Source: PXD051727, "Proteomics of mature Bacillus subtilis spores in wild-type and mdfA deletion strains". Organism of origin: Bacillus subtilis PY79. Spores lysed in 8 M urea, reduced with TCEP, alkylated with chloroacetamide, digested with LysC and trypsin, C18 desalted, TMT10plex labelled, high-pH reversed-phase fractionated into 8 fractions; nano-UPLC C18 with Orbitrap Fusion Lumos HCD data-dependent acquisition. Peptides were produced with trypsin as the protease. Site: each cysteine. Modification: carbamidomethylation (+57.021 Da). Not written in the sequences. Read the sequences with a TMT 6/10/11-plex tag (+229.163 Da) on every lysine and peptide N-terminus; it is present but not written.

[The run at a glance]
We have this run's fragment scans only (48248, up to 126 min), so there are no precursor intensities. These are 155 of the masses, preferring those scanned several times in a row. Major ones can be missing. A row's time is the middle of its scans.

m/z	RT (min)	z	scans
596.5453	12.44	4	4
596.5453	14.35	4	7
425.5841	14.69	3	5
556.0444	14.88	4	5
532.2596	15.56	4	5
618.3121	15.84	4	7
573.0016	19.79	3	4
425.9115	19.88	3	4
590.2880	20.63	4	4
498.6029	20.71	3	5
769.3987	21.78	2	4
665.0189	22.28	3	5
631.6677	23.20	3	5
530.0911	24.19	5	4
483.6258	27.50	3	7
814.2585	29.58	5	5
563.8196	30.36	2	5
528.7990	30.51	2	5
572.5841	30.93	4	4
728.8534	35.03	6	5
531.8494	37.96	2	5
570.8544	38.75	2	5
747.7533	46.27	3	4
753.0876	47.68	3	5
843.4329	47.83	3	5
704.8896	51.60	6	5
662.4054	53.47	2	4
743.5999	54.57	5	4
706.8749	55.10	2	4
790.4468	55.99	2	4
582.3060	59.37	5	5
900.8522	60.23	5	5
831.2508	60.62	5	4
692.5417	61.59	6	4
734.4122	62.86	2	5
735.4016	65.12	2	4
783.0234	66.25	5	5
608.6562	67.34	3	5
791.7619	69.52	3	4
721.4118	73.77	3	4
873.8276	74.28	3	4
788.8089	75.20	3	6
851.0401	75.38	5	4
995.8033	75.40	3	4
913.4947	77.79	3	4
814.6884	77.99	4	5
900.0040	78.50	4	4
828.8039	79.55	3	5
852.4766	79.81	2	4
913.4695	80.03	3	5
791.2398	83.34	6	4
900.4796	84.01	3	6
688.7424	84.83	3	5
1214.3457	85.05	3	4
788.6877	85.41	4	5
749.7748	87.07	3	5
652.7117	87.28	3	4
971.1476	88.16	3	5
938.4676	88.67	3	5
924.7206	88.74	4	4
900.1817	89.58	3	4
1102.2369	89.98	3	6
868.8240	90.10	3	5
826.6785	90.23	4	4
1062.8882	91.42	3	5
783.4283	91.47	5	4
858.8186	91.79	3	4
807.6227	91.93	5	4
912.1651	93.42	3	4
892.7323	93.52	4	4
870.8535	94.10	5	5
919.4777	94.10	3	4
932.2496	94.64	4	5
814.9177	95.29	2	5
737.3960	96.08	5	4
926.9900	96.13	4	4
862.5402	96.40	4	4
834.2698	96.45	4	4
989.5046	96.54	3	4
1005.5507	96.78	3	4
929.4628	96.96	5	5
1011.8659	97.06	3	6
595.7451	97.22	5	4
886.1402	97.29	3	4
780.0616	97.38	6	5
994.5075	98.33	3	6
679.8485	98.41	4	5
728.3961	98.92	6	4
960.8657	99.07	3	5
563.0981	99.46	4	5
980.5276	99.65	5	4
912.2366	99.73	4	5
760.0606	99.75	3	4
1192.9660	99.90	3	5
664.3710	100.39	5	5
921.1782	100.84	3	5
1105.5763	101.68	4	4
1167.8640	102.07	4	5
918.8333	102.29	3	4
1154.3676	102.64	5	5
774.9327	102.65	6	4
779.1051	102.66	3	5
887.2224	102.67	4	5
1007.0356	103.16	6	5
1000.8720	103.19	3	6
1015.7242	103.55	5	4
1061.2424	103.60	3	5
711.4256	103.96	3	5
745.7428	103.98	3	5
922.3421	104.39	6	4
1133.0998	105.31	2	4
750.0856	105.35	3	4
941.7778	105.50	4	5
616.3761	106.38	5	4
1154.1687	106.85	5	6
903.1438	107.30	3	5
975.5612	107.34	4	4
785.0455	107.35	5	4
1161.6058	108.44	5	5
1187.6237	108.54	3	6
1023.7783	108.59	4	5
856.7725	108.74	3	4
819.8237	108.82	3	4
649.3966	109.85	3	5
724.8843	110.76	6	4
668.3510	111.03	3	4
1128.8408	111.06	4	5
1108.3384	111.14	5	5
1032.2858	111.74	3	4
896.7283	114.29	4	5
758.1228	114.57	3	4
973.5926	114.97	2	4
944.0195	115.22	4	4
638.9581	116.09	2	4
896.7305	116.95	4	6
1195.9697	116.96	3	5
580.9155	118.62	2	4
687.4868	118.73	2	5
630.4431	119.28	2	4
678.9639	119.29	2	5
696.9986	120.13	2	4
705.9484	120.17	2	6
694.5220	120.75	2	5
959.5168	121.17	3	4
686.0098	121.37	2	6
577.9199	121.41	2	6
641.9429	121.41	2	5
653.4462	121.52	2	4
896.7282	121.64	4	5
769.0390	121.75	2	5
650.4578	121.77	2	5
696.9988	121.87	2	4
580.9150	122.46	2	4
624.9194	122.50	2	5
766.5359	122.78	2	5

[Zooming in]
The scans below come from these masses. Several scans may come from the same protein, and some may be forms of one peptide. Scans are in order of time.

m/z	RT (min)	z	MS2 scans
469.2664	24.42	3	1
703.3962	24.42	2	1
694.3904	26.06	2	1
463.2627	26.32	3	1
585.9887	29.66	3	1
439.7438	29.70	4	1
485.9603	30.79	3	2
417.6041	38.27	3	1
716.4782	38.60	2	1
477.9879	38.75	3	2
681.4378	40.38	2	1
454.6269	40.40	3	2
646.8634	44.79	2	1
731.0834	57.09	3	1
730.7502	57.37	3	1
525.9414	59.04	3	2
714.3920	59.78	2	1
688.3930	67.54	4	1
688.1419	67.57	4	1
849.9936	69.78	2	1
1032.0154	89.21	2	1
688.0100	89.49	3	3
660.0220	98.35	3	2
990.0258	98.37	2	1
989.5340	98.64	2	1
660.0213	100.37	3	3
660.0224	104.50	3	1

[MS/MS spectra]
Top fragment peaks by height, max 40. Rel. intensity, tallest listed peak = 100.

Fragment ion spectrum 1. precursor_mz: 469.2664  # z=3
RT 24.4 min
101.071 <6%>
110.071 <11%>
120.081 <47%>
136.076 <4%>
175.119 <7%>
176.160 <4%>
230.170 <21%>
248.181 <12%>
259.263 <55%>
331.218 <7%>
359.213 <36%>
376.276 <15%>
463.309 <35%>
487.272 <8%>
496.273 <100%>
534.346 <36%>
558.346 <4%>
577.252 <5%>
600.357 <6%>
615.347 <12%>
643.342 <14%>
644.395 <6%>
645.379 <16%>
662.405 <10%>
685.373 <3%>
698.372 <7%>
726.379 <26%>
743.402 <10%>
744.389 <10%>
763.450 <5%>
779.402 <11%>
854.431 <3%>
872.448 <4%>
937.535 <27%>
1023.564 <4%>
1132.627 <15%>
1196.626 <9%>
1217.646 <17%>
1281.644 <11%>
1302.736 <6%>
Putative peptide: EHFTQASK
Match probability: 99%
Annotated peaks:
b2: 496.273
immonium F: 120.081
b1: 359.213
y3: 534.346
y2: 463.309
b4-H2O: 726.379
tag ion: 230.170
y4-NH3: 645.379
y1: 376.276
b3: 643.342
a3: 615.347
immonium H: 110.071
y4: 662.405
b4: 744.389
a1: 331.218
immonium Q: 101.071
y4-H2O: 644.395
y5: 763.450
b5: 872.448
b5-H2O: 854.431

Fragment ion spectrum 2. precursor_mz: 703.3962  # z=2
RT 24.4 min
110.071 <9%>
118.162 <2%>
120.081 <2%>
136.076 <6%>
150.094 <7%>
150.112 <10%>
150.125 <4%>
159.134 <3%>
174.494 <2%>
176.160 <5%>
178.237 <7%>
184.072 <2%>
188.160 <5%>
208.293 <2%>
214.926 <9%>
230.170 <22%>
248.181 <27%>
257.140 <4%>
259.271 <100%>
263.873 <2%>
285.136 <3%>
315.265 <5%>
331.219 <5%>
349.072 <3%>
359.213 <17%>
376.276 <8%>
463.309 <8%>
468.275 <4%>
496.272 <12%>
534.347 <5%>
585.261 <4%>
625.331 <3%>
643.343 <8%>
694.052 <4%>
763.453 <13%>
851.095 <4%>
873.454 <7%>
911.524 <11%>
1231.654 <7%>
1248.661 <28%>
Same neutral mass as scan 1, at another charge and at about the same time. Shared peaks include scan 1's b1, b2, b3, y1, y2, y3 and y5.
Putative peptide: EHFTQASK
Match probability: 99%
Annotated peaks:
tag ion: 230.170
b1: 359.213
y5: 763.453
b2: 496.272
immonium H: 110.071
y1: 376.276
b3: 643.343
y2: 463.309
y3: 534.347
a1: 331.219
a2: 468.275
b3-H2O: 625.331
immonium F: 120.081

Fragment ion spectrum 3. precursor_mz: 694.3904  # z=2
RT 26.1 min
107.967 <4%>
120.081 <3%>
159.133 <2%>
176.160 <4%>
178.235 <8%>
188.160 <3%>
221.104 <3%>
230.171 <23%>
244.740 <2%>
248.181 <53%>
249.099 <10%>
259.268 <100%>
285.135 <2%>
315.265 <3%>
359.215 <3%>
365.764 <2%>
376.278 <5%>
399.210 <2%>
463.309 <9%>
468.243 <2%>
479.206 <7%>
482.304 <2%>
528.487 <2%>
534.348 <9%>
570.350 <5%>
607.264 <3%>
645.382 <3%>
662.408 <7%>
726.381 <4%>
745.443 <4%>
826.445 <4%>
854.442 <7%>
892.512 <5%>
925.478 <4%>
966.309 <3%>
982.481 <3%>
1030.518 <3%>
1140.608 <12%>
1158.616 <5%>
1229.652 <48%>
Against scan 1, the neutral mass is about 18.01 Da lighter. Shared peaks include scan 1's b1, y1, y2, y3 and y4. Moved by the same mass: that scan's b4 to 726.381, b5 to 854.442, y5 to 745.443.
Putative peptide: EHFT(-h2o)QASK
Match probability: 90%
Annotated peaks:
tag ion: 230.171
y2: 463.309
y3: 534.348
y4: 662.408
b5: 854.442
y1: 376.278
y6: 892.512
y5: 745.443
a5: 826.445
b6: 925.478
b4: 726.381
y4-NH3: 645.382
immonium F: 120.081
b1: 359.215

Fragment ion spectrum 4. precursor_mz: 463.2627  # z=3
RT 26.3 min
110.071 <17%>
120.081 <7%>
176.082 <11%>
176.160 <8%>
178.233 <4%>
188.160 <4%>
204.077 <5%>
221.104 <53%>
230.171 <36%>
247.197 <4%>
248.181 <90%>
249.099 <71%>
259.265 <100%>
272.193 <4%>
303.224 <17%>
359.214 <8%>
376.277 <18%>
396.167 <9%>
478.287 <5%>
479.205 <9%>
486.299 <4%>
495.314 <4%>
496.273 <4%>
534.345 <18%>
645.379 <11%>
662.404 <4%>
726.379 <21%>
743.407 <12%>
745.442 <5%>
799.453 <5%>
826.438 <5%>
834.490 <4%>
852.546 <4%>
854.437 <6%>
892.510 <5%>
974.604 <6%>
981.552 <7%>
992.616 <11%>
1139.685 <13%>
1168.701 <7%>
The same neutral mass as scan 3, in a different charge state and at about the same time. The peaks in common include scan 3's b1, b4, b5, y1, y3, y4, y5 and y6.
Putative peptide: EHFT(-h2o)QASK
Match probability: 90%
Annotated peaks:
tag ion: 230.171
b4: 726.379
y3: 534.345
y1: 376.277
immonium H: 110.071
y4-NH3: 645.379
b1: 359.214
immonium F: 120.081
b5: 854.437
y6: 892.510
y5: 745.442
a5: 826.438
y4: 662.404
b2: 496.273

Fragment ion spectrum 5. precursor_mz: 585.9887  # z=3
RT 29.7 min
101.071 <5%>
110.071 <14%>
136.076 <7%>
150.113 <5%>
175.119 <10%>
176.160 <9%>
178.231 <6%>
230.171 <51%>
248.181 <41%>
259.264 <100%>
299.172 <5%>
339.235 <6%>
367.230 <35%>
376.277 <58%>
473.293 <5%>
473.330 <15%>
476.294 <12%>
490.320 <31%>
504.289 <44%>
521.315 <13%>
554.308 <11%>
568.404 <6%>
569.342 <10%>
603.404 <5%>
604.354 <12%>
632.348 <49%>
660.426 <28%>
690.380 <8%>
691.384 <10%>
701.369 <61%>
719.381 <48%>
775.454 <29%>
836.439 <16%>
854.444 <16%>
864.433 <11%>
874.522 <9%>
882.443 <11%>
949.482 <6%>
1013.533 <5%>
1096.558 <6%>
Putative peptide: HHQSYVDGLNK
Match probability: 99%
Annotated peaks:
b4-H2O: 701.369
y1: 376.277
tag ion: 230.171
b3: 632.348
b4: 719.381
b2: 504.289
b1: 367.230
y2: 490.320
y5: 775.454
y4: 660.426
a5: 854.444
immonium H: 110.071
a3: 604.354
a2: 476.294
b5-H2O: 864.433
b5: 882.443
a4: 691.384
y6: 874.522
immonium Y: 136.076
a1: 339.235
y3: 603.404
immonium Q: 101.071
y2-NH3: 473.293

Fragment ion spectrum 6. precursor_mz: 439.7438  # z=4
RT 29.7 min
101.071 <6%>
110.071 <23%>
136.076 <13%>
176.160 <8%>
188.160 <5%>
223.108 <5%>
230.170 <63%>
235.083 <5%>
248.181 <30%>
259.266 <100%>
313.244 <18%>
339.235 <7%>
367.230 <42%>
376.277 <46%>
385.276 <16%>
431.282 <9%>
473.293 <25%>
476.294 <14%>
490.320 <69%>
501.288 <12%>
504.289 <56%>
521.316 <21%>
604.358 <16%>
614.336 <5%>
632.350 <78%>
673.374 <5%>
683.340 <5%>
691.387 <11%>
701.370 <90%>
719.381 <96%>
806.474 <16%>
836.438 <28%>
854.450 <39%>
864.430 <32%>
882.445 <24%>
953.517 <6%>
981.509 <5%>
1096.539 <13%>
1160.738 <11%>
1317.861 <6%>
The same neutral mass as scan 5, at another charge and at about the same time. Recurring here: that scan's b1, b2, b3, b4, b5, y1 and y2.
Putative peptide: HHQSYVDGLNK
Match probability: 99%
Annotated peaks:
b4: 719.381
b4-H2O: 701.370
b3: 632.350
y2: 490.320
tag ion: 230.170
b2: 504.289
y1: 376.277
b1: 367.230
a5: 854.450
b5-H2O: 864.430
y2-NH3: 473.293
b5: 882.445
immonium H: 110.071
a3: 604.358
a2: 476.294
immonium Y: 136.076
b7: 1096.539
a4: 691.387
a1: 339.235
immonium Q: 101.071
a6: 953.517
b6: 981.509
b3-H2O: 614.336

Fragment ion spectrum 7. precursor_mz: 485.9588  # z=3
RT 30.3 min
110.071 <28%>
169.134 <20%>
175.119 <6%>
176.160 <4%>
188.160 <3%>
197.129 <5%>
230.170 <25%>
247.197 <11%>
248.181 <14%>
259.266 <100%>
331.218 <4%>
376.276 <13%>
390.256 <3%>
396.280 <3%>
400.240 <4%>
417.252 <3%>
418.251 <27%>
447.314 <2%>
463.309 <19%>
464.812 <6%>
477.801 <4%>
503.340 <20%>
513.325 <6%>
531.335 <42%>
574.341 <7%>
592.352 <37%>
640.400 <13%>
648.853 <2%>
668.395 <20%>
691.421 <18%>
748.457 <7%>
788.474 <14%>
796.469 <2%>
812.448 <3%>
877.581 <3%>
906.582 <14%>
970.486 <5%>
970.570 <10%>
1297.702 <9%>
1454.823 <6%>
Putative peptide: TSLHPVESK
Match probability: 99%
Annotated peaks:
b3: 531.335
y3: 592.352
immonium H: 110.071
b2: 418.251
tag ion: 230.170
b4: 668.395
PV-CO internal: 169.134
a3: 503.340
y2: 463.309
y4: 691.421
y5: 788.474
a4: 640.400
y1: 376.276
y3-H2O: 574.341
b3-H2O: 513.325
PV internal: 197.129
b1: 331.218
b2-H2O: 400.240
a2: 390.256

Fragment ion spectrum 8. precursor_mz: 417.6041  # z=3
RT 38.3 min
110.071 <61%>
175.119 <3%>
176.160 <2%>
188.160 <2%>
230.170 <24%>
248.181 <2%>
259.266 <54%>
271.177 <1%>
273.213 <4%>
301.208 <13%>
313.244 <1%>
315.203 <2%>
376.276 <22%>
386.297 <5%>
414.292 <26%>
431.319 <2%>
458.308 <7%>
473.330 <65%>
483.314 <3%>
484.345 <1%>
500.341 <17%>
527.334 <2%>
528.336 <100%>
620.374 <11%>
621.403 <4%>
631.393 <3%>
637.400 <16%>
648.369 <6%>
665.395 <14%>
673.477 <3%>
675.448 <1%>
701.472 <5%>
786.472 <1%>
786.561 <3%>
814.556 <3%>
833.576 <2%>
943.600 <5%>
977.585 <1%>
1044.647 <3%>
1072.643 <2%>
Putative peptide: ALNHLPK
Match probability: 99%
Annotated peaks:
b3: 528.336
y2: 473.330
immonium H: 110.071
b2: 414.292
tag ion: 230.170
y1: 376.276
a3: 500.341
a4: 637.400
b4: 665.395
b1: 301.208
b4-NH3: 648.369
a2: 386.297
a1: 273.213

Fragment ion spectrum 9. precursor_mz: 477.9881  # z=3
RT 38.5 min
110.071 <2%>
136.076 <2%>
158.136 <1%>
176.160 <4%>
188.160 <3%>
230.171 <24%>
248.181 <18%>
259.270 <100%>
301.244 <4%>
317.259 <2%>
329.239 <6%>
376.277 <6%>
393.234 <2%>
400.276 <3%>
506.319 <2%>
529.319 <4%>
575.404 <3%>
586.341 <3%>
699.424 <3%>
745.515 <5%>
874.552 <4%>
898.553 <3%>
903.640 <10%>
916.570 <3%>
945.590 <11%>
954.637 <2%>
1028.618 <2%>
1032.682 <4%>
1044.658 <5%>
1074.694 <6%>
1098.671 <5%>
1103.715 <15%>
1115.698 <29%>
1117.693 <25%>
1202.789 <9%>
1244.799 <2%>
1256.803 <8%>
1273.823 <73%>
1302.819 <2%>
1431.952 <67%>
Putative peptide: VAEGLKK
Match probability: 90%
Annotated peaks:
precursor: 1431.952
tag ion: 230.171
y6: 1103.715
y4: 903.640
y1: 376.277
b1: 329.239
a1: 301.244
b3: 529.319
y5: 1032.682
b4: 586.341
b2: 400.276
b5: 699.424

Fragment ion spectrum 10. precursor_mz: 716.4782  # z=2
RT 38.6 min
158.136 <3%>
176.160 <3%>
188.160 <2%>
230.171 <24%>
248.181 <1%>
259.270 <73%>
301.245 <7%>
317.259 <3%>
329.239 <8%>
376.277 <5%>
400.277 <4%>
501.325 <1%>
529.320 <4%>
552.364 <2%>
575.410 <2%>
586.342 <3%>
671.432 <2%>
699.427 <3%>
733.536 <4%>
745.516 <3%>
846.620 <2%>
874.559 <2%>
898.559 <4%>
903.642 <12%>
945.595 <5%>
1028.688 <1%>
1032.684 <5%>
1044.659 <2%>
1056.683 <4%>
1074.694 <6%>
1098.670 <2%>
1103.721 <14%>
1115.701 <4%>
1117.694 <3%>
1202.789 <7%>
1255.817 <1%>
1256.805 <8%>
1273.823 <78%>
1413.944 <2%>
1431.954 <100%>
The same neutral mass as scan 9, at another charge and at about the same time. The peaks in common include that scan's b2, b3, b4, b5, y1, y4, y5 and y6.
Putative peptide: VAEGLKK
Match probability: 99%
Annotated peaks:
precursor: 1431.954
tag ion: 230.171
y6: 1103.721
y4: 903.642
b1: 329.239
a1: 301.245
y1: 376.277
y5: 1032.684
y2: 733.536
b3: 529.320
b2: 400.277
b6: 1056.683
b4: 586.342
b5: 699.427
y6 2+: 552.364
y3: 846.620
a5: 671.432
a6: 1028.688
a3: 501.325

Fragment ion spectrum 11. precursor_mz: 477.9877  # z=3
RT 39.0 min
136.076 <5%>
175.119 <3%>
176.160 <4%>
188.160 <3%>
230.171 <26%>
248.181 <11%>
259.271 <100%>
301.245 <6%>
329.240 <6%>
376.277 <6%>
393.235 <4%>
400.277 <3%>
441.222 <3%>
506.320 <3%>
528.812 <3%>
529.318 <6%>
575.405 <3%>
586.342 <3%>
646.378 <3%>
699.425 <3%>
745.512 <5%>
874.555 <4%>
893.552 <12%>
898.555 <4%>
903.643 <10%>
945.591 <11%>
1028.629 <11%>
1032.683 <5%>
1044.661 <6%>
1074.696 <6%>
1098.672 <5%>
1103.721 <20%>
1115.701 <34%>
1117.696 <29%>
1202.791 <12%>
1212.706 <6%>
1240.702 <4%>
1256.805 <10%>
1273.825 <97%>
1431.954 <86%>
The same neutral mass as scan 10, at another charge and at about the same time. The peaks in common include that scan's b2, b3, b4, b5, y1, y4, y5 and y6.
Putative peptide: VAEGLKK
Match probability: 90%
Annotated peaks:
precursor: 1431.954
tag ion: 230.171
y6: 1103.721
y4: 903.643
b1: 329.240
y1: 376.277
b3: 529.318
a1: 301.245
y5: 1032.683
b2: 400.277
b4: 586.342
b5: 699.425

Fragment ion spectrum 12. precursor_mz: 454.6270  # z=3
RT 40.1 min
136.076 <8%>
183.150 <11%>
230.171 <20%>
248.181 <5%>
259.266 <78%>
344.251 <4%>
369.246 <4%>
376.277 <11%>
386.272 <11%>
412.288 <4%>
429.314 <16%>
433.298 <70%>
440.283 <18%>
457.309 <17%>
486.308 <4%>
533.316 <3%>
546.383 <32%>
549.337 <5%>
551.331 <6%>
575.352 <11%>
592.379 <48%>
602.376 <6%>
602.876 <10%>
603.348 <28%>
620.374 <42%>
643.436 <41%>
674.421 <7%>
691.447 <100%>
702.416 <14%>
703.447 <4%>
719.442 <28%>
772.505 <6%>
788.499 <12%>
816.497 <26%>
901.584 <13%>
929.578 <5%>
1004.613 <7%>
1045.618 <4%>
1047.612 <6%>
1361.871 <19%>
Putative peptide: RAYVPIGK
Match probability: 99%
Annotated peaks:
a4: 691.447
y2: 433.298
a3: 592.379
b3: 620.374
y4: 643.436
y3: 546.383
b3-NH3: 603.348
b4: 719.442
b5: 816.497
tag ion: 230.171
precursor: 1361.871
b2-NH3: 440.283
b2: 457.309
a2: 429.314
b4-NH3: 702.416
a6: 901.584
a5: 788.499
y1: 376.277
b1: 386.272
immonium Y: 136.076
b6: 929.578

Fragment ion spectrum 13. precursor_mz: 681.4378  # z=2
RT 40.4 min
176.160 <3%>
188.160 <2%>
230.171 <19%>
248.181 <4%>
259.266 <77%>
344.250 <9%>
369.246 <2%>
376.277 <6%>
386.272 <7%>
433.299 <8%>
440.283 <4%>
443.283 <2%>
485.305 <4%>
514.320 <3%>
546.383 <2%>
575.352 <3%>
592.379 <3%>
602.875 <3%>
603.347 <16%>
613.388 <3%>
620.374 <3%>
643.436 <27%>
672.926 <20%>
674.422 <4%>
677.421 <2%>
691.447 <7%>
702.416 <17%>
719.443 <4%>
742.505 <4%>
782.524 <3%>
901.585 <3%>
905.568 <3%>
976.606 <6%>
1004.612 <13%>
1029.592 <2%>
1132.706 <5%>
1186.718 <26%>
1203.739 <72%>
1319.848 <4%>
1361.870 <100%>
Same neutral mass as scan 12, at another charge and at about the same time. The peaks in common include that scan's b1, b3, b4, y1, y2, y3 and y4.
Putative peptide: RAYVPIGK
Match probability: 99%
Annotated peaks:
precursor: 1361.870
y4: 643.436
precursor-NH3 2+: 672.926
tag ion: 230.171
b4-NH3: 702.416
b3-NH3: 603.347
y2: 433.299
b1: 386.272
a4: 691.447
y1: 376.277
y7: 976.606
b2-NH3: 440.283
b4: 719.443
y5: 742.505
b3: 620.374
a3: 592.379
y6: 905.568
y3: 546.383

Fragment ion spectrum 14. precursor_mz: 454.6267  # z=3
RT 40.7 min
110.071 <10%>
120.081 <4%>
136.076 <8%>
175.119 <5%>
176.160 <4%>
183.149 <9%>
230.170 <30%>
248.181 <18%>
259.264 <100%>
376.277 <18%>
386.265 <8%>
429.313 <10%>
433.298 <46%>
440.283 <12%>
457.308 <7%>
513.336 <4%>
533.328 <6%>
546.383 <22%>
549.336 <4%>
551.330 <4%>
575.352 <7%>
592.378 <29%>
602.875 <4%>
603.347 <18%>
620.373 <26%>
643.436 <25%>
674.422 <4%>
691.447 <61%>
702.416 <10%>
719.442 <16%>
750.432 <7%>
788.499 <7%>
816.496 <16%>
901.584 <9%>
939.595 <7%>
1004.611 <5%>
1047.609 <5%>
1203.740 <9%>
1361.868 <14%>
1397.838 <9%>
The same precursor as scan 12. Recurring here: scan 12's b2, b3, b4, b5, y1, y2, y3 and y4.
Putative peptide: RAYVPIGK
Match probability: 99%
Annotated peaks:
a4: 691.447
y2: 433.298
tag ion: 230.170
a3: 592.378
b3: 620.373
y4: 643.436
y3: 546.383
b3-NH3: 603.347
y1: 376.277
b4: 719.442
b5: 816.496
precursor: 1361.868
b2-NH3: 440.283
a2: 429.313
b4-NH3: 702.416
immonium Y: 136.076
b2: 457.308
a5: 788.499

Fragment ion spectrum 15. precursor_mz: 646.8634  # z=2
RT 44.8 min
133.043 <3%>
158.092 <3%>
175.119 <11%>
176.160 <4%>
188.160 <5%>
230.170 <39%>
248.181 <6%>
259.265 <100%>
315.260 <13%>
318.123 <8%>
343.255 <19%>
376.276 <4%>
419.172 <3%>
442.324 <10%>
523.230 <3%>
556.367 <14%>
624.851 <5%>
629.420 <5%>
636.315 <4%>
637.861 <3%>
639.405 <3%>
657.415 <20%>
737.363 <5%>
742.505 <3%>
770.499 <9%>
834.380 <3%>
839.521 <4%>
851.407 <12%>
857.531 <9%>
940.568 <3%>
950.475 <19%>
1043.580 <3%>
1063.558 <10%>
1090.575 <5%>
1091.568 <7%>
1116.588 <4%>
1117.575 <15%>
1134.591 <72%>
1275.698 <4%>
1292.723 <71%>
Putative peptide: LVNTLSTCR
Match probability: 99%
Annotated peaks:
precursor: 1292.723
tag ion: 230.170
b4: 657.415
y8: 950.475
b1: 343.255
b3: 556.367
a1: 315.260
y7: 851.407
y1: 175.119
b2: 442.324
b5: 770.499
b6: 857.531
y2-NH3: 318.123
y6: 737.363
a4: 629.420
b6-H2O: 839.521
y5: 636.315
y4: 523.230
y3-NH3: 419.172
b4-H2O: 639.405
y1-NH3: 158.092
y7-NH3: 834.380
b7-H2O: 940.568
immonium C(cam): 133.043
precursor-H2O 2+: 637.861
a5: 742.505

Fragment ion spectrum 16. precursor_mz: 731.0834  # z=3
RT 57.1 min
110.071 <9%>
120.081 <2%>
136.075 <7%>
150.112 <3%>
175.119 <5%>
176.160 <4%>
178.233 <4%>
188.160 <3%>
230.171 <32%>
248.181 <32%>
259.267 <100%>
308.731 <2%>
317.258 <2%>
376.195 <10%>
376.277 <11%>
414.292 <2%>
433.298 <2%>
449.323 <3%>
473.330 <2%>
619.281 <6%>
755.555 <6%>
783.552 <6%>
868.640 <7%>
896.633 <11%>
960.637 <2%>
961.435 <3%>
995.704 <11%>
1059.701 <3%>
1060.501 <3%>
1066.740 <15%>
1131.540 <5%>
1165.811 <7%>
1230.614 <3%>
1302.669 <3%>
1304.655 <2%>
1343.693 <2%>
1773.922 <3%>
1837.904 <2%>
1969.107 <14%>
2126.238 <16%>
Putative peptide: M(ox)KLIVAVVQDQDSNR selected as M+1
Match probability: 90%
Annotated peaks:
tag ion: 230.171
b6-CH4SO: 1066.740
b4-CH4SO: 896.633
b5-CH4SO: 995.704
y3: 376.195
b7-CH4SO: 1165.811
y5: 619.281
b3-CH4SO: 783.552
y1: 175.119
y10: 1131.540
y11: 1230.614
y8: 961.435
y9: 1060.501
b5: 1059.701
b4: 960.637
y12: 1343.693

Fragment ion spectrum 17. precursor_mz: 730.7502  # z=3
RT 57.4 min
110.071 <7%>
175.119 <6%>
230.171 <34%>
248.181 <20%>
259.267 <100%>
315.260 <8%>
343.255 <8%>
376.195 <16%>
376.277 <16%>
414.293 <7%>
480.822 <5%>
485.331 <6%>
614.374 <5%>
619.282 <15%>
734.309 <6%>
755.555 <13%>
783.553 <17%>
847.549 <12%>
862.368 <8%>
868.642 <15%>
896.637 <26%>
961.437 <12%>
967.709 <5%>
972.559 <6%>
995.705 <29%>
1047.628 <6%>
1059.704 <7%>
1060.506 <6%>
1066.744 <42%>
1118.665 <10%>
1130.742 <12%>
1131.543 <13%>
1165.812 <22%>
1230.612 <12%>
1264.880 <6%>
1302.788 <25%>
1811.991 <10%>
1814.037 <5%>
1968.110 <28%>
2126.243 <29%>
Putative peptide: M(ox)KLIVAVVQDQDSNR
Match probability: 99%
Annotated peaks:
b6-CH4SO: 1066.744
tag ion: 230.171
b5-CH4SO: 995.705
b4-CH4SO: 896.637
b7-CH4SO: 1165.812
b3-CH4SO: 783.553
y3: 376.195
y5: 619.282
y10: 1131.543
y8: 961.437
y11: 1230.612
b6: 1130.742
b3: 847.549
y7: 862.368
b5: 1059.704
y9: 1060.506
y1: 175.119
b8-CH4SO: 1264.880
y6: 734.309
y14: 1814.037
b4 2+: 480.822
Probably mixed in: IAAEGSTLIK [z=2] - y1 376.277, b2 414.293, b3 485.331, b4 614.374, b8 972.559, y8 1047.628, y9 1118.665

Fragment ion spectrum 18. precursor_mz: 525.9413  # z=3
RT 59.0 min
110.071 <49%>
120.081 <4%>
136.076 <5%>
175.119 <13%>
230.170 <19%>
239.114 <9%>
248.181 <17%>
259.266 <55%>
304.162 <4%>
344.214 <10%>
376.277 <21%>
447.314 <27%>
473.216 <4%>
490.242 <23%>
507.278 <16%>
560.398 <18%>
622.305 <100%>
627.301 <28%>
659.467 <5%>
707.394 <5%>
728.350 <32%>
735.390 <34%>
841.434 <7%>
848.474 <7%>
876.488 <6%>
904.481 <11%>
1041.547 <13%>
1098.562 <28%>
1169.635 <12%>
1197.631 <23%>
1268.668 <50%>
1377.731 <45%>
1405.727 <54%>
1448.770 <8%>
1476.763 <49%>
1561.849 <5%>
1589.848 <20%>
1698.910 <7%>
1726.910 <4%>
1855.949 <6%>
Putative peptide: NYDLITHWER
Match probability: 99%
Annotated peaks:
b3: 622.305
immonium H: 110.071
b4: 735.390
y5: 728.350
y4: 627.301
y3: 490.242
tag ion: 230.170
b2: 507.278
y1: 175.119
b1: 344.214
y6: 841.434
b5: 848.474
immonium Y: 136.076
a4: 707.394
y3-NH3: 473.216
y2: 304.162

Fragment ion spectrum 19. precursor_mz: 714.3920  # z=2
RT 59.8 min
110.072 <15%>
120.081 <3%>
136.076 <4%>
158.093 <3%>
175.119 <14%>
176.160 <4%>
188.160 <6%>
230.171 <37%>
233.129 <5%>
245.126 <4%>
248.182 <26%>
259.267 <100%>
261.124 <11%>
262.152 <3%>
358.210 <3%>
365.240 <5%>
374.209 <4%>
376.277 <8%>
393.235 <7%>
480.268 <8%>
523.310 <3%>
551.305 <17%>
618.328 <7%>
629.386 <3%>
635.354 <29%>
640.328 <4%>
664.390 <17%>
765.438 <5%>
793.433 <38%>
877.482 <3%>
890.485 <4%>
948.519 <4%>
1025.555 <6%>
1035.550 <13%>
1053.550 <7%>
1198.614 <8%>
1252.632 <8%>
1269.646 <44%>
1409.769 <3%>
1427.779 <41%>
Putative peptide: YSALEPYISR
Match probability: 99%
Annotated peaks:
precursor: 1427.779
b5: 793.433
tag ion: 230.171
y5: 635.354
b4: 664.390
b3: 551.305
y1: 175.119
y9: 1035.550
b2: 480.268
b1: 393.235
b7: 1053.550
y5-NH3: 618.328
a7: 1025.555
a1: 365.240
a5: 765.438
immonium Y: 136.076
y8: 948.519
y2-NH3: 245.126
PYI internal: 374.209
b6: 890.485
y7: 877.482
y1-NH3: 158.093
a3: 523.310
y3-NH3: 358.210
y2: 262.152

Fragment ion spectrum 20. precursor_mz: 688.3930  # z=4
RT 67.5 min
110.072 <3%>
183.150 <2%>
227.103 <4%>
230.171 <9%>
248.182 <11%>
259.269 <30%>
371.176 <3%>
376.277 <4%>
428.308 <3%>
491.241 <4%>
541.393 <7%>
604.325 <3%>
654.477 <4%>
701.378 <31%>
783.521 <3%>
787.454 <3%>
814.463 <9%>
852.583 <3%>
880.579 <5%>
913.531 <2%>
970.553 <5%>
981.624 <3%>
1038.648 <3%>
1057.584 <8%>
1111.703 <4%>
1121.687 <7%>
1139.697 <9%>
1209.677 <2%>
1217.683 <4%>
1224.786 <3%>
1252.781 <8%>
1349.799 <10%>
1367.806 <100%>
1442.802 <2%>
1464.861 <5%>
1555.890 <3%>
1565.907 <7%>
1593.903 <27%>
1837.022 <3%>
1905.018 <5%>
Putative peptide: KVGHTGTLDPEVSGVLPICVGR selected as M+1
Match probability: 99%
Annotated peaks:
b9: 1367.806
y6: 701.378
b11: 1593.903
b9-H2O: 1349.799
b7: 1139.697
y7: 814.463
tag ion: 230.171
b8: 1252.781
y10: 1057.584
a11: 1565.907
b7-H2O: 1121.687
y9: 970.553
b10: 1464.861
b4: 880.579
a7: 1111.703
PE internal: 227.103
y4: 491.241
b6: 1038.648
immonium H: 110.072
a8: 1224.786
PIC internal: 371.176
a4: 852.583
b5: 981.624
y5: 604.325
b14: 1837.022
y8: 913.531

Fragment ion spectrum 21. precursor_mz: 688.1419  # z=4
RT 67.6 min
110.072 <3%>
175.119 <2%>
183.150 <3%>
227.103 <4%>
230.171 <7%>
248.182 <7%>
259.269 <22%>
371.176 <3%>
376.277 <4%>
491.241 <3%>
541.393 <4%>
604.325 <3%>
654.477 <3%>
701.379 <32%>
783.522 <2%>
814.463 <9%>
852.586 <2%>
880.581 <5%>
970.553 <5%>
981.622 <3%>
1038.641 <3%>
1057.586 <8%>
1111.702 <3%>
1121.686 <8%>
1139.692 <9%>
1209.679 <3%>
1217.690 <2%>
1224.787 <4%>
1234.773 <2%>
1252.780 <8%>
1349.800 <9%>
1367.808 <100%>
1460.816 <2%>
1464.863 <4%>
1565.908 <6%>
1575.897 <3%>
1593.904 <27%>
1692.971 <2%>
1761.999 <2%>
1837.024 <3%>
Putative peptide: KVGHTGTLDPEVSGVLPICVGR
Match probability: 99%
Annotated peaks:
b9: 1367.808
y6: 701.379
b11: 1593.904
b9-H2O: 1349.800
b7: 1139.692
y7: 814.463
b8: 1252.780
y10: 1057.586
b7-H2O: 1121.686
tag ion: 230.171
a11: 1565.908
y9: 970.553
b4: 880.581
b10: 1464.863
a8: 1224.787
PE internal: 227.103
y4: 491.241
a7: 1111.702
b14: 1837.024
b11-H2O: 1575.897
b6: 1038.641
b5: 981.622
immonium H: 110.072
y5: 604.325
PIC internal: 371.176
b13-H2O: 1761.999
a4: 852.586
b8-H2O: 1234.773
y1: 175.119
b12: 1692.971

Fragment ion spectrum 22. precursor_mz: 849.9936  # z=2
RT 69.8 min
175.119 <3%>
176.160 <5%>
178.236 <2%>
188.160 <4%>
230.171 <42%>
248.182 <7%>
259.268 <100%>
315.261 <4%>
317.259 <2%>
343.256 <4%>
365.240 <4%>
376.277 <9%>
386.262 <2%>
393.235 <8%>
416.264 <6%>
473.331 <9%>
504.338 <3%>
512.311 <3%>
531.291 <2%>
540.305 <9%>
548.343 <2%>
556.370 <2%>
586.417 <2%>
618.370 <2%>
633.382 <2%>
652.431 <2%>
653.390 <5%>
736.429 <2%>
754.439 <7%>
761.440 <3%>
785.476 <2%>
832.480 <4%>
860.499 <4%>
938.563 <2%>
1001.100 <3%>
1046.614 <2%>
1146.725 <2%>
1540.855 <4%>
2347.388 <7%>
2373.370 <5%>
Putative peptide: YFITIAQEQK
Match probability: 99%
Annotated peaks:
tag ion: 230.171
y1: 376.277
b2: 540.305
b1: 393.235
b4: 754.439
b3: 653.390
y5: 832.480
a1: 365.240
y2: 504.338
y4: 761.440
a2: 512.311
b4-H2O: 736.429
b6: 938.563
y3: 633.382
y7: 1046.614

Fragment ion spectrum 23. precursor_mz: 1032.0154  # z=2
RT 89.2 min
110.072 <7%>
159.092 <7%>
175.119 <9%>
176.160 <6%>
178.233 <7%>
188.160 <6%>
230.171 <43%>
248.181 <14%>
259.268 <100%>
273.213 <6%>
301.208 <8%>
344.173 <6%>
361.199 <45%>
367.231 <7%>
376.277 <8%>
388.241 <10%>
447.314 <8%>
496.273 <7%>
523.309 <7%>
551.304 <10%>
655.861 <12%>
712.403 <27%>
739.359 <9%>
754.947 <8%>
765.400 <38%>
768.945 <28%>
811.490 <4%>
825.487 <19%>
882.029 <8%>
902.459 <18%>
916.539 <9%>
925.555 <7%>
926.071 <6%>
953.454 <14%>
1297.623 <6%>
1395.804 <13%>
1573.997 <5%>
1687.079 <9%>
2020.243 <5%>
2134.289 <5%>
Putative peptide: ASYVDHWWNVVDWR selected as M+1
Match probability: 99%
Annotated peaks:
y2: 361.199
tag ion: 230.171
b5: 765.400
b6: 902.459
b3: 551.304
b2: 388.241
y1: 175.119
b1: 301.208
immonium H: 110.072
a3: 523.309
immonium W: 159.092
y9: 1297.623
a1: 273.213
y2-NH3: 344.173

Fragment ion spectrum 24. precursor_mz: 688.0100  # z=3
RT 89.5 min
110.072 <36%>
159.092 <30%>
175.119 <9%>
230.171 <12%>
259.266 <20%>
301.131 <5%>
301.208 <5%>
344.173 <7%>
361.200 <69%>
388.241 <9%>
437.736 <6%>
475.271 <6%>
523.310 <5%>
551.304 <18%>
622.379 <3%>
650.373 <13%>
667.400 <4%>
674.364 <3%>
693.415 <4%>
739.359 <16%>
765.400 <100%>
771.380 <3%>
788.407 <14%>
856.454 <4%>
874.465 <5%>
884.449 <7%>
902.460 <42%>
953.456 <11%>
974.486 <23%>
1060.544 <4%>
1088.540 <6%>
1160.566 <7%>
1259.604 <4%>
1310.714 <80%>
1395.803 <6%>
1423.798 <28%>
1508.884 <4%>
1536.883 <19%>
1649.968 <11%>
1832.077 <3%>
Putative peptide: ASYVDHWWNVVDWR
Match probability: 99%
Annotated peaks:
b5: 765.400
y2: 361.200
b6: 902.460
immonium H: 110.072
immonium W: 159.092
y7: 974.486
b3: 551.304
y6: 788.407
b4: 650.373
tag ion: 230.171
y1: 175.119
b2: 388.241
y2-NH3: 344.173
y8: 1160.566
b6-H2O: 884.449
b7: 1088.540
a6: 874.465
b1: 301.208
a3: 523.310
WN internal: 301.131
a7: 1060.544
y5: 674.364
y6-NH3: 771.380
a4: 622.379

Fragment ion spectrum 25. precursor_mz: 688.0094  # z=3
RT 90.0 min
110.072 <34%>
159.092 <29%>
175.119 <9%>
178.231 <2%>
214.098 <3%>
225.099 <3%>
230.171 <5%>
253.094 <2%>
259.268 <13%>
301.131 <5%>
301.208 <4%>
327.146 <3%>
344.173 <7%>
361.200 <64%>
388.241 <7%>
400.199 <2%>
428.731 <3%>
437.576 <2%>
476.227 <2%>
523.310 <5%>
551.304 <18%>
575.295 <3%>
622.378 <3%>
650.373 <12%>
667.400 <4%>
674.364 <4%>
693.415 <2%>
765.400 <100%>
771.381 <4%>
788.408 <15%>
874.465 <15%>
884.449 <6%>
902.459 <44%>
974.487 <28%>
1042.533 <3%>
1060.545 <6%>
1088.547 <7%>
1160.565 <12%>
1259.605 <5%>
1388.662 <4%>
The same precursor as scan 24. The peaks in common include that scan's b6, b7, y1, y2, y5, y6, y7 and y8.
Putative peptide: ASYVDHWWNVVDWR
Match probability: 99%
Annotated peaks:
b5: 765.400
y2: 361.200
b6: 902.459
immonium H: 110.072
immonium W: 159.092
y7: 974.487
b3: 551.304
a6: 874.465
y6: 788.408
y8: 1160.565
b4: 650.373
y1: 175.119
b2: 388.241
y2-NH3: 344.173
b7: 1088.547
b6-H2O: 884.449
a7: 1060.545
a3: 523.310
tag ion: 230.171
WN internal: 301.131
b1: 301.208
b9: 1388.662
y6-NH3: 771.381
y5: 674.364
a4: 622.378
y4: 575.295
DH-CO internal: 225.099
DH internal: 253.094
WNV internal: 400.199
y3: 476.227

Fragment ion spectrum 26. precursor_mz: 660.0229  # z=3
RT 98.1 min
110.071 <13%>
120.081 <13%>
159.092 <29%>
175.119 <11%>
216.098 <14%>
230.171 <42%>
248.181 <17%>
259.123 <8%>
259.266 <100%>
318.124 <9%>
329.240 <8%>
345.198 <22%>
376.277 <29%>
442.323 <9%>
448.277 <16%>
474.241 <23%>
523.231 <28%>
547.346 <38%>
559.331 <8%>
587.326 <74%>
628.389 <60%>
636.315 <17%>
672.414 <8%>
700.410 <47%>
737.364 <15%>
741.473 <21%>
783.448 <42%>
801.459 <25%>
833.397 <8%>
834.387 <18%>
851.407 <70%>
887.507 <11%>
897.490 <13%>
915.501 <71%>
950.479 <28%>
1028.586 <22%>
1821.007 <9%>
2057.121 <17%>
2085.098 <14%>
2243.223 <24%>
Against scan 15, the neutral mass is about 685.33 Da heavier. Recurring here: scan 15's y1, y4, y5, y6, y7 and y8. Shifted by that mass: scan 15's b1 to 1028.586 (b7 here).
Putative peptide: N(deam)ELITNLVNTLSTCR
Match probability: 99%
Annotated peaks:
b3: 587.326
b6: 915.501
y7: 851.407
b4: 700.410
tag ion: 230.171
b5-H2O: 783.448
y4: 523.231
y8: 950.479
b5: 801.459
b2: 474.241
b1: 345.198
b7: 1028.586
y7-NH3: 834.387
y5: 636.315
y6: 737.364
TN internal: 216.098
b6-H2O: 897.490
y1: 175.119
a6: 887.507
y2-NH3: 318.124
a3: 559.331
a4: 672.414
y7-H2O: 833.397

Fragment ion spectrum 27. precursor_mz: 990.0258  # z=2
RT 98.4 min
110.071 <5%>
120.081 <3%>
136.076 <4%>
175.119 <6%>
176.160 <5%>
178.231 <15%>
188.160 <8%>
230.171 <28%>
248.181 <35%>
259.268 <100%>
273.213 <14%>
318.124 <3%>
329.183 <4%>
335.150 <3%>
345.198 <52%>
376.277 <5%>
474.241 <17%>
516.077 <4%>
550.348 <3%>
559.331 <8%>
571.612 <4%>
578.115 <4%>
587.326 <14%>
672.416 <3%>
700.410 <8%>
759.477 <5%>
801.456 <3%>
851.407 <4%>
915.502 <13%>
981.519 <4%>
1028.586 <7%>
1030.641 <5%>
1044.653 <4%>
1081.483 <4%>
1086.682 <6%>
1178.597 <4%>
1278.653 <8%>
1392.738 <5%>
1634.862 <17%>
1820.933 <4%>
Putative peptide: N(deam)ELITNLVNTLSTCR selected as M+1
Match probability: 85%
Annotated peaks:
b1: 345.198
tag ion: 230.171
b2: 474.241
b3: 587.326
b6: 915.502
y11: 1278.653
a3: 559.331
b4: 700.410
b7: 1028.586
y1: 175.119
ITN internal: 329.183
y7: 851.407
y2-NH3: 318.124
a4: 672.416
y2: 335.150
b5: 801.456

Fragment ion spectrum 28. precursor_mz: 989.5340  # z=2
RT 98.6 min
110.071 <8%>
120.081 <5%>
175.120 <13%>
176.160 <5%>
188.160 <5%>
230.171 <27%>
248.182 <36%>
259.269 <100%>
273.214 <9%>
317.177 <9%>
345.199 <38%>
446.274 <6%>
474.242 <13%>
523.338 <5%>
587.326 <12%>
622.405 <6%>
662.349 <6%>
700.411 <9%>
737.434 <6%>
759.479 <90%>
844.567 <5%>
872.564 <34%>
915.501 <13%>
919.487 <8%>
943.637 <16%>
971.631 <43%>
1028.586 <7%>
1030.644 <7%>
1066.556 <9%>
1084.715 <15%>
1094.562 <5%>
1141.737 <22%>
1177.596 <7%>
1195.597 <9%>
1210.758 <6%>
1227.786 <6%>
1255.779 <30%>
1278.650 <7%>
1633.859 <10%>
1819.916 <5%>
Same neutral mass as scan 26, in a different charge state. Recurring here: that scan's b1, b2, b3, b4, b6, b7 and y1.
Putative peptide: N(deam)ELITNLVNTLSTCR
Match probability: 99%
Annotated peaks:
b1: 345.199
tag ion: 230.171
b6: 915.501
y1: 175.120
b2: 474.242
b3: 587.326
y14: 1633.859
b4: 700.411
y11: 1278.650
y10: 1177.596
b7: 1028.586

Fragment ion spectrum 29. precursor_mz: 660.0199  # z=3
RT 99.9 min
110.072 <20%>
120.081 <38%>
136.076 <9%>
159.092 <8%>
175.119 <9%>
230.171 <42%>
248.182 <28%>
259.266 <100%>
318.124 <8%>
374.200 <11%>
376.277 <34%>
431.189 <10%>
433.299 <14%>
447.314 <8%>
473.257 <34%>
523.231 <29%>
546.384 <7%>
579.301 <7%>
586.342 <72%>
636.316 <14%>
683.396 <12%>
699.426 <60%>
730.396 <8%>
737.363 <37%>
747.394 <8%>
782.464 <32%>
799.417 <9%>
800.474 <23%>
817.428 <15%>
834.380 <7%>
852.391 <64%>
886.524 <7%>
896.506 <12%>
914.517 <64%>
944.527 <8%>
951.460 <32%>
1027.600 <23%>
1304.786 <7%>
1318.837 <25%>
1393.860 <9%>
Same precursor as scan 26, but 2 min later. A modification may sit on another residue here, which would move the fragments between the two sites. Shared peaks include scan 26's y1, y4, y5 and y6.
Putative peptide: NELITNLVN(deam)TLSTCR
Match probability: 99%
Annotated peaks:
b3: 586.342
y7: 852.391
b6: 914.517
b4: 699.426
tag ion: 230.171
y6: 737.363
b2: 473.257
b5-H2O: 782.464
y8: 951.460
y4: 523.231
b7: 1027.600
b5: 800.474
y5: 636.316
b6-H2O: 896.506
y1: 175.119
y2-NH3: 318.124
y7-H2O: 834.380
a6: 886.524

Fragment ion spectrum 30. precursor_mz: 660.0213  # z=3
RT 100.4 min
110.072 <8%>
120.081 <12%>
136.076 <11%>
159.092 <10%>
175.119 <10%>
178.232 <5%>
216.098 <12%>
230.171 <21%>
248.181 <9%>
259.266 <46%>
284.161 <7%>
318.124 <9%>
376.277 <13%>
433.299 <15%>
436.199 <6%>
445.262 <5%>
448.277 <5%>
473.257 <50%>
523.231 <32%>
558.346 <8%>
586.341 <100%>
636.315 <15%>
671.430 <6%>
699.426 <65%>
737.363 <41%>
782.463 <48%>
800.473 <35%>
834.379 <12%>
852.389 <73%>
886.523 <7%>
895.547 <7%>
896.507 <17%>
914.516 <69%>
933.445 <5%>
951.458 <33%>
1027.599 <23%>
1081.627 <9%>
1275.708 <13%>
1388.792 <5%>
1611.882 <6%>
The same precursor as scan 29. Shared peaks include scan 29's b6, b7, y1, y4, y5, y6, y7 and y8.
Putative peptide: NELITNLVN(deam)TLSTCR
Match probability: 99%
Annotated peaks:
b3: 586.341
y7: 852.389
b6: 914.516
b4: 699.426
b2: 473.257
b5-H2O: 782.463
y6: 737.363
b5: 800.473
y8: 951.458
y4: 523.231
b7: 1027.599
tag ion: 230.171
b6-H2O: 896.507
y5: 636.315
TN internal: 216.098
y7-H2O: 834.379
y1: 175.119
y2-NH3: 318.124
a3: 558.346
a6: 886.523
a4: 671.430
y3: 436.199
y8-H2O: 933.445
a2: 445.262

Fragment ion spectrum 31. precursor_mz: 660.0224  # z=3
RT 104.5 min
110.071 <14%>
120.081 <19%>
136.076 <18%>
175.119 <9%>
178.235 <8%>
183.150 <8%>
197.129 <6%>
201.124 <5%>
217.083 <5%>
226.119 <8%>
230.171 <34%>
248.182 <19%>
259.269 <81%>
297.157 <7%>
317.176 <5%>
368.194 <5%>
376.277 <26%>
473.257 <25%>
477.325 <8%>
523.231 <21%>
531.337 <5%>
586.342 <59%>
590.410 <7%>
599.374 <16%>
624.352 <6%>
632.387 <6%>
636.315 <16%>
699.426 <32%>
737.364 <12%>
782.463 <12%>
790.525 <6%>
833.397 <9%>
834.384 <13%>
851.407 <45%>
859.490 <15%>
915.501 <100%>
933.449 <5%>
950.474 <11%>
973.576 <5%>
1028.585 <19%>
The same precursor as scan 26, but 6 min later. A modification may sit on another residue here, which would move the fragments between the two sites. Recurring here: scan 26's b6, b7, y1, y4, y5, y6, y7 and y8.
Putative peptide: NELITN(deam)LVNTLSTCR
Match probability: 99%
Annotated peaks:
b6: 915.501
b3: 586.342
y7: 851.407
tag ion: 230.171
b4: 699.426
b2: 473.257
y4: 523.231
b7: 1028.585
y5: 636.315
y7-NH3: 834.384
b5-H2O: 782.463
y6: 737.364
y8: 950.474
y1: 175.119
y7-H2O: 833.397
LS internal: 201.124
y8-NH3: 933.449
TN(deam) internal: 217.083

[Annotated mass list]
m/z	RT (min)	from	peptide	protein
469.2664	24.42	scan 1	EHFTQASK	sodF
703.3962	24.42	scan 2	EHFTQASK	sodF
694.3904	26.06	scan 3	EHFT(-h2o)QASK	sodF
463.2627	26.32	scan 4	EHFT(-h2o)QASK	sodF
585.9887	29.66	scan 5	HHQSYVDGLNK	sodF
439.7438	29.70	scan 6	HHQSYVDGLNK	sodF
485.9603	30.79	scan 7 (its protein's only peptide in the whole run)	TSLHPVESK	ywrF (rests on one peptide)
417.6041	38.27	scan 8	ALNHLPK	truB
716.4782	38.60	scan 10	VAEGLKK	katX
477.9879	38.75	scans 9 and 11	VAEGLKK	katX
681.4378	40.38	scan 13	RAYVPIGK	sodF
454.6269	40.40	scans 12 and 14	RAYVPIGK	sodF
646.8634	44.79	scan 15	LVNTLSTCR	katX
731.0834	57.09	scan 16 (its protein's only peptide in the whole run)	M(ox)KLIVAVVQDQDSNR selected as M+1	darA (rests on one peptide)
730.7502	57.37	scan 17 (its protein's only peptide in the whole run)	M(ox)KLIVAVVQDQDSNR	darA (rests on one peptide)
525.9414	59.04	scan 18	NYDLITHWER	sodF
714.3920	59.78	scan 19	YSALEPYISR	sodF
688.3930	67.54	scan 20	KVGHTGTLDPEVSGVLPICVGR selected as M+1	truB
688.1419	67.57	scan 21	KVGHTGTLDPEVSGVLPICVGR	truB
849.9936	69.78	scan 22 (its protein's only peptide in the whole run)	YFITIAQEQK	bsdA (rests on one peptide)
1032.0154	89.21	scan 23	ASYVDHWWNVVDWR selected as M+1	sodF
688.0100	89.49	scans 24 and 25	ASYVDHWWNVVDWR	sodF
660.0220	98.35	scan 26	N(deam)ELITNLVNTLSTCR	katX
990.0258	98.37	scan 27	N(deam)ELITNLVNTLSTCR selected as M+1	katX
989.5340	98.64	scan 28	N(deam)ELITNLVNTLSTCR	katX
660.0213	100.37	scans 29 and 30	NELITNLVN(deam)TLSTCR	katX
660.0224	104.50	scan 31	NELITN(deam)LVNTLSTCR	katX

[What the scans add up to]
- Scans 1, 2, 3, 4, 5, 6, 12, 13, 14, 18, 19, 23, 24 and 25: 6 peptides of Probable superoxide dismutase [Fe] (sodF, O35023). These scans cover residues 72-79, 89-98, 108-118, 131-140, 187-194 and 251-264 of its 281 residues.
- Scans 8, 20 and 21: 2 peptides of tRNA pseudouridine synthase B (truB, P32732). These scans cover residues 31-52 and 236-242 of its 309 residues.
- Scans 9, 10, 11, 15, 26, 27, 28, 29, 30 and 31: 3 peptides of Catalase X (katX, P94377). These scans cover residues 473-487 and 509-515 of its 547 residues.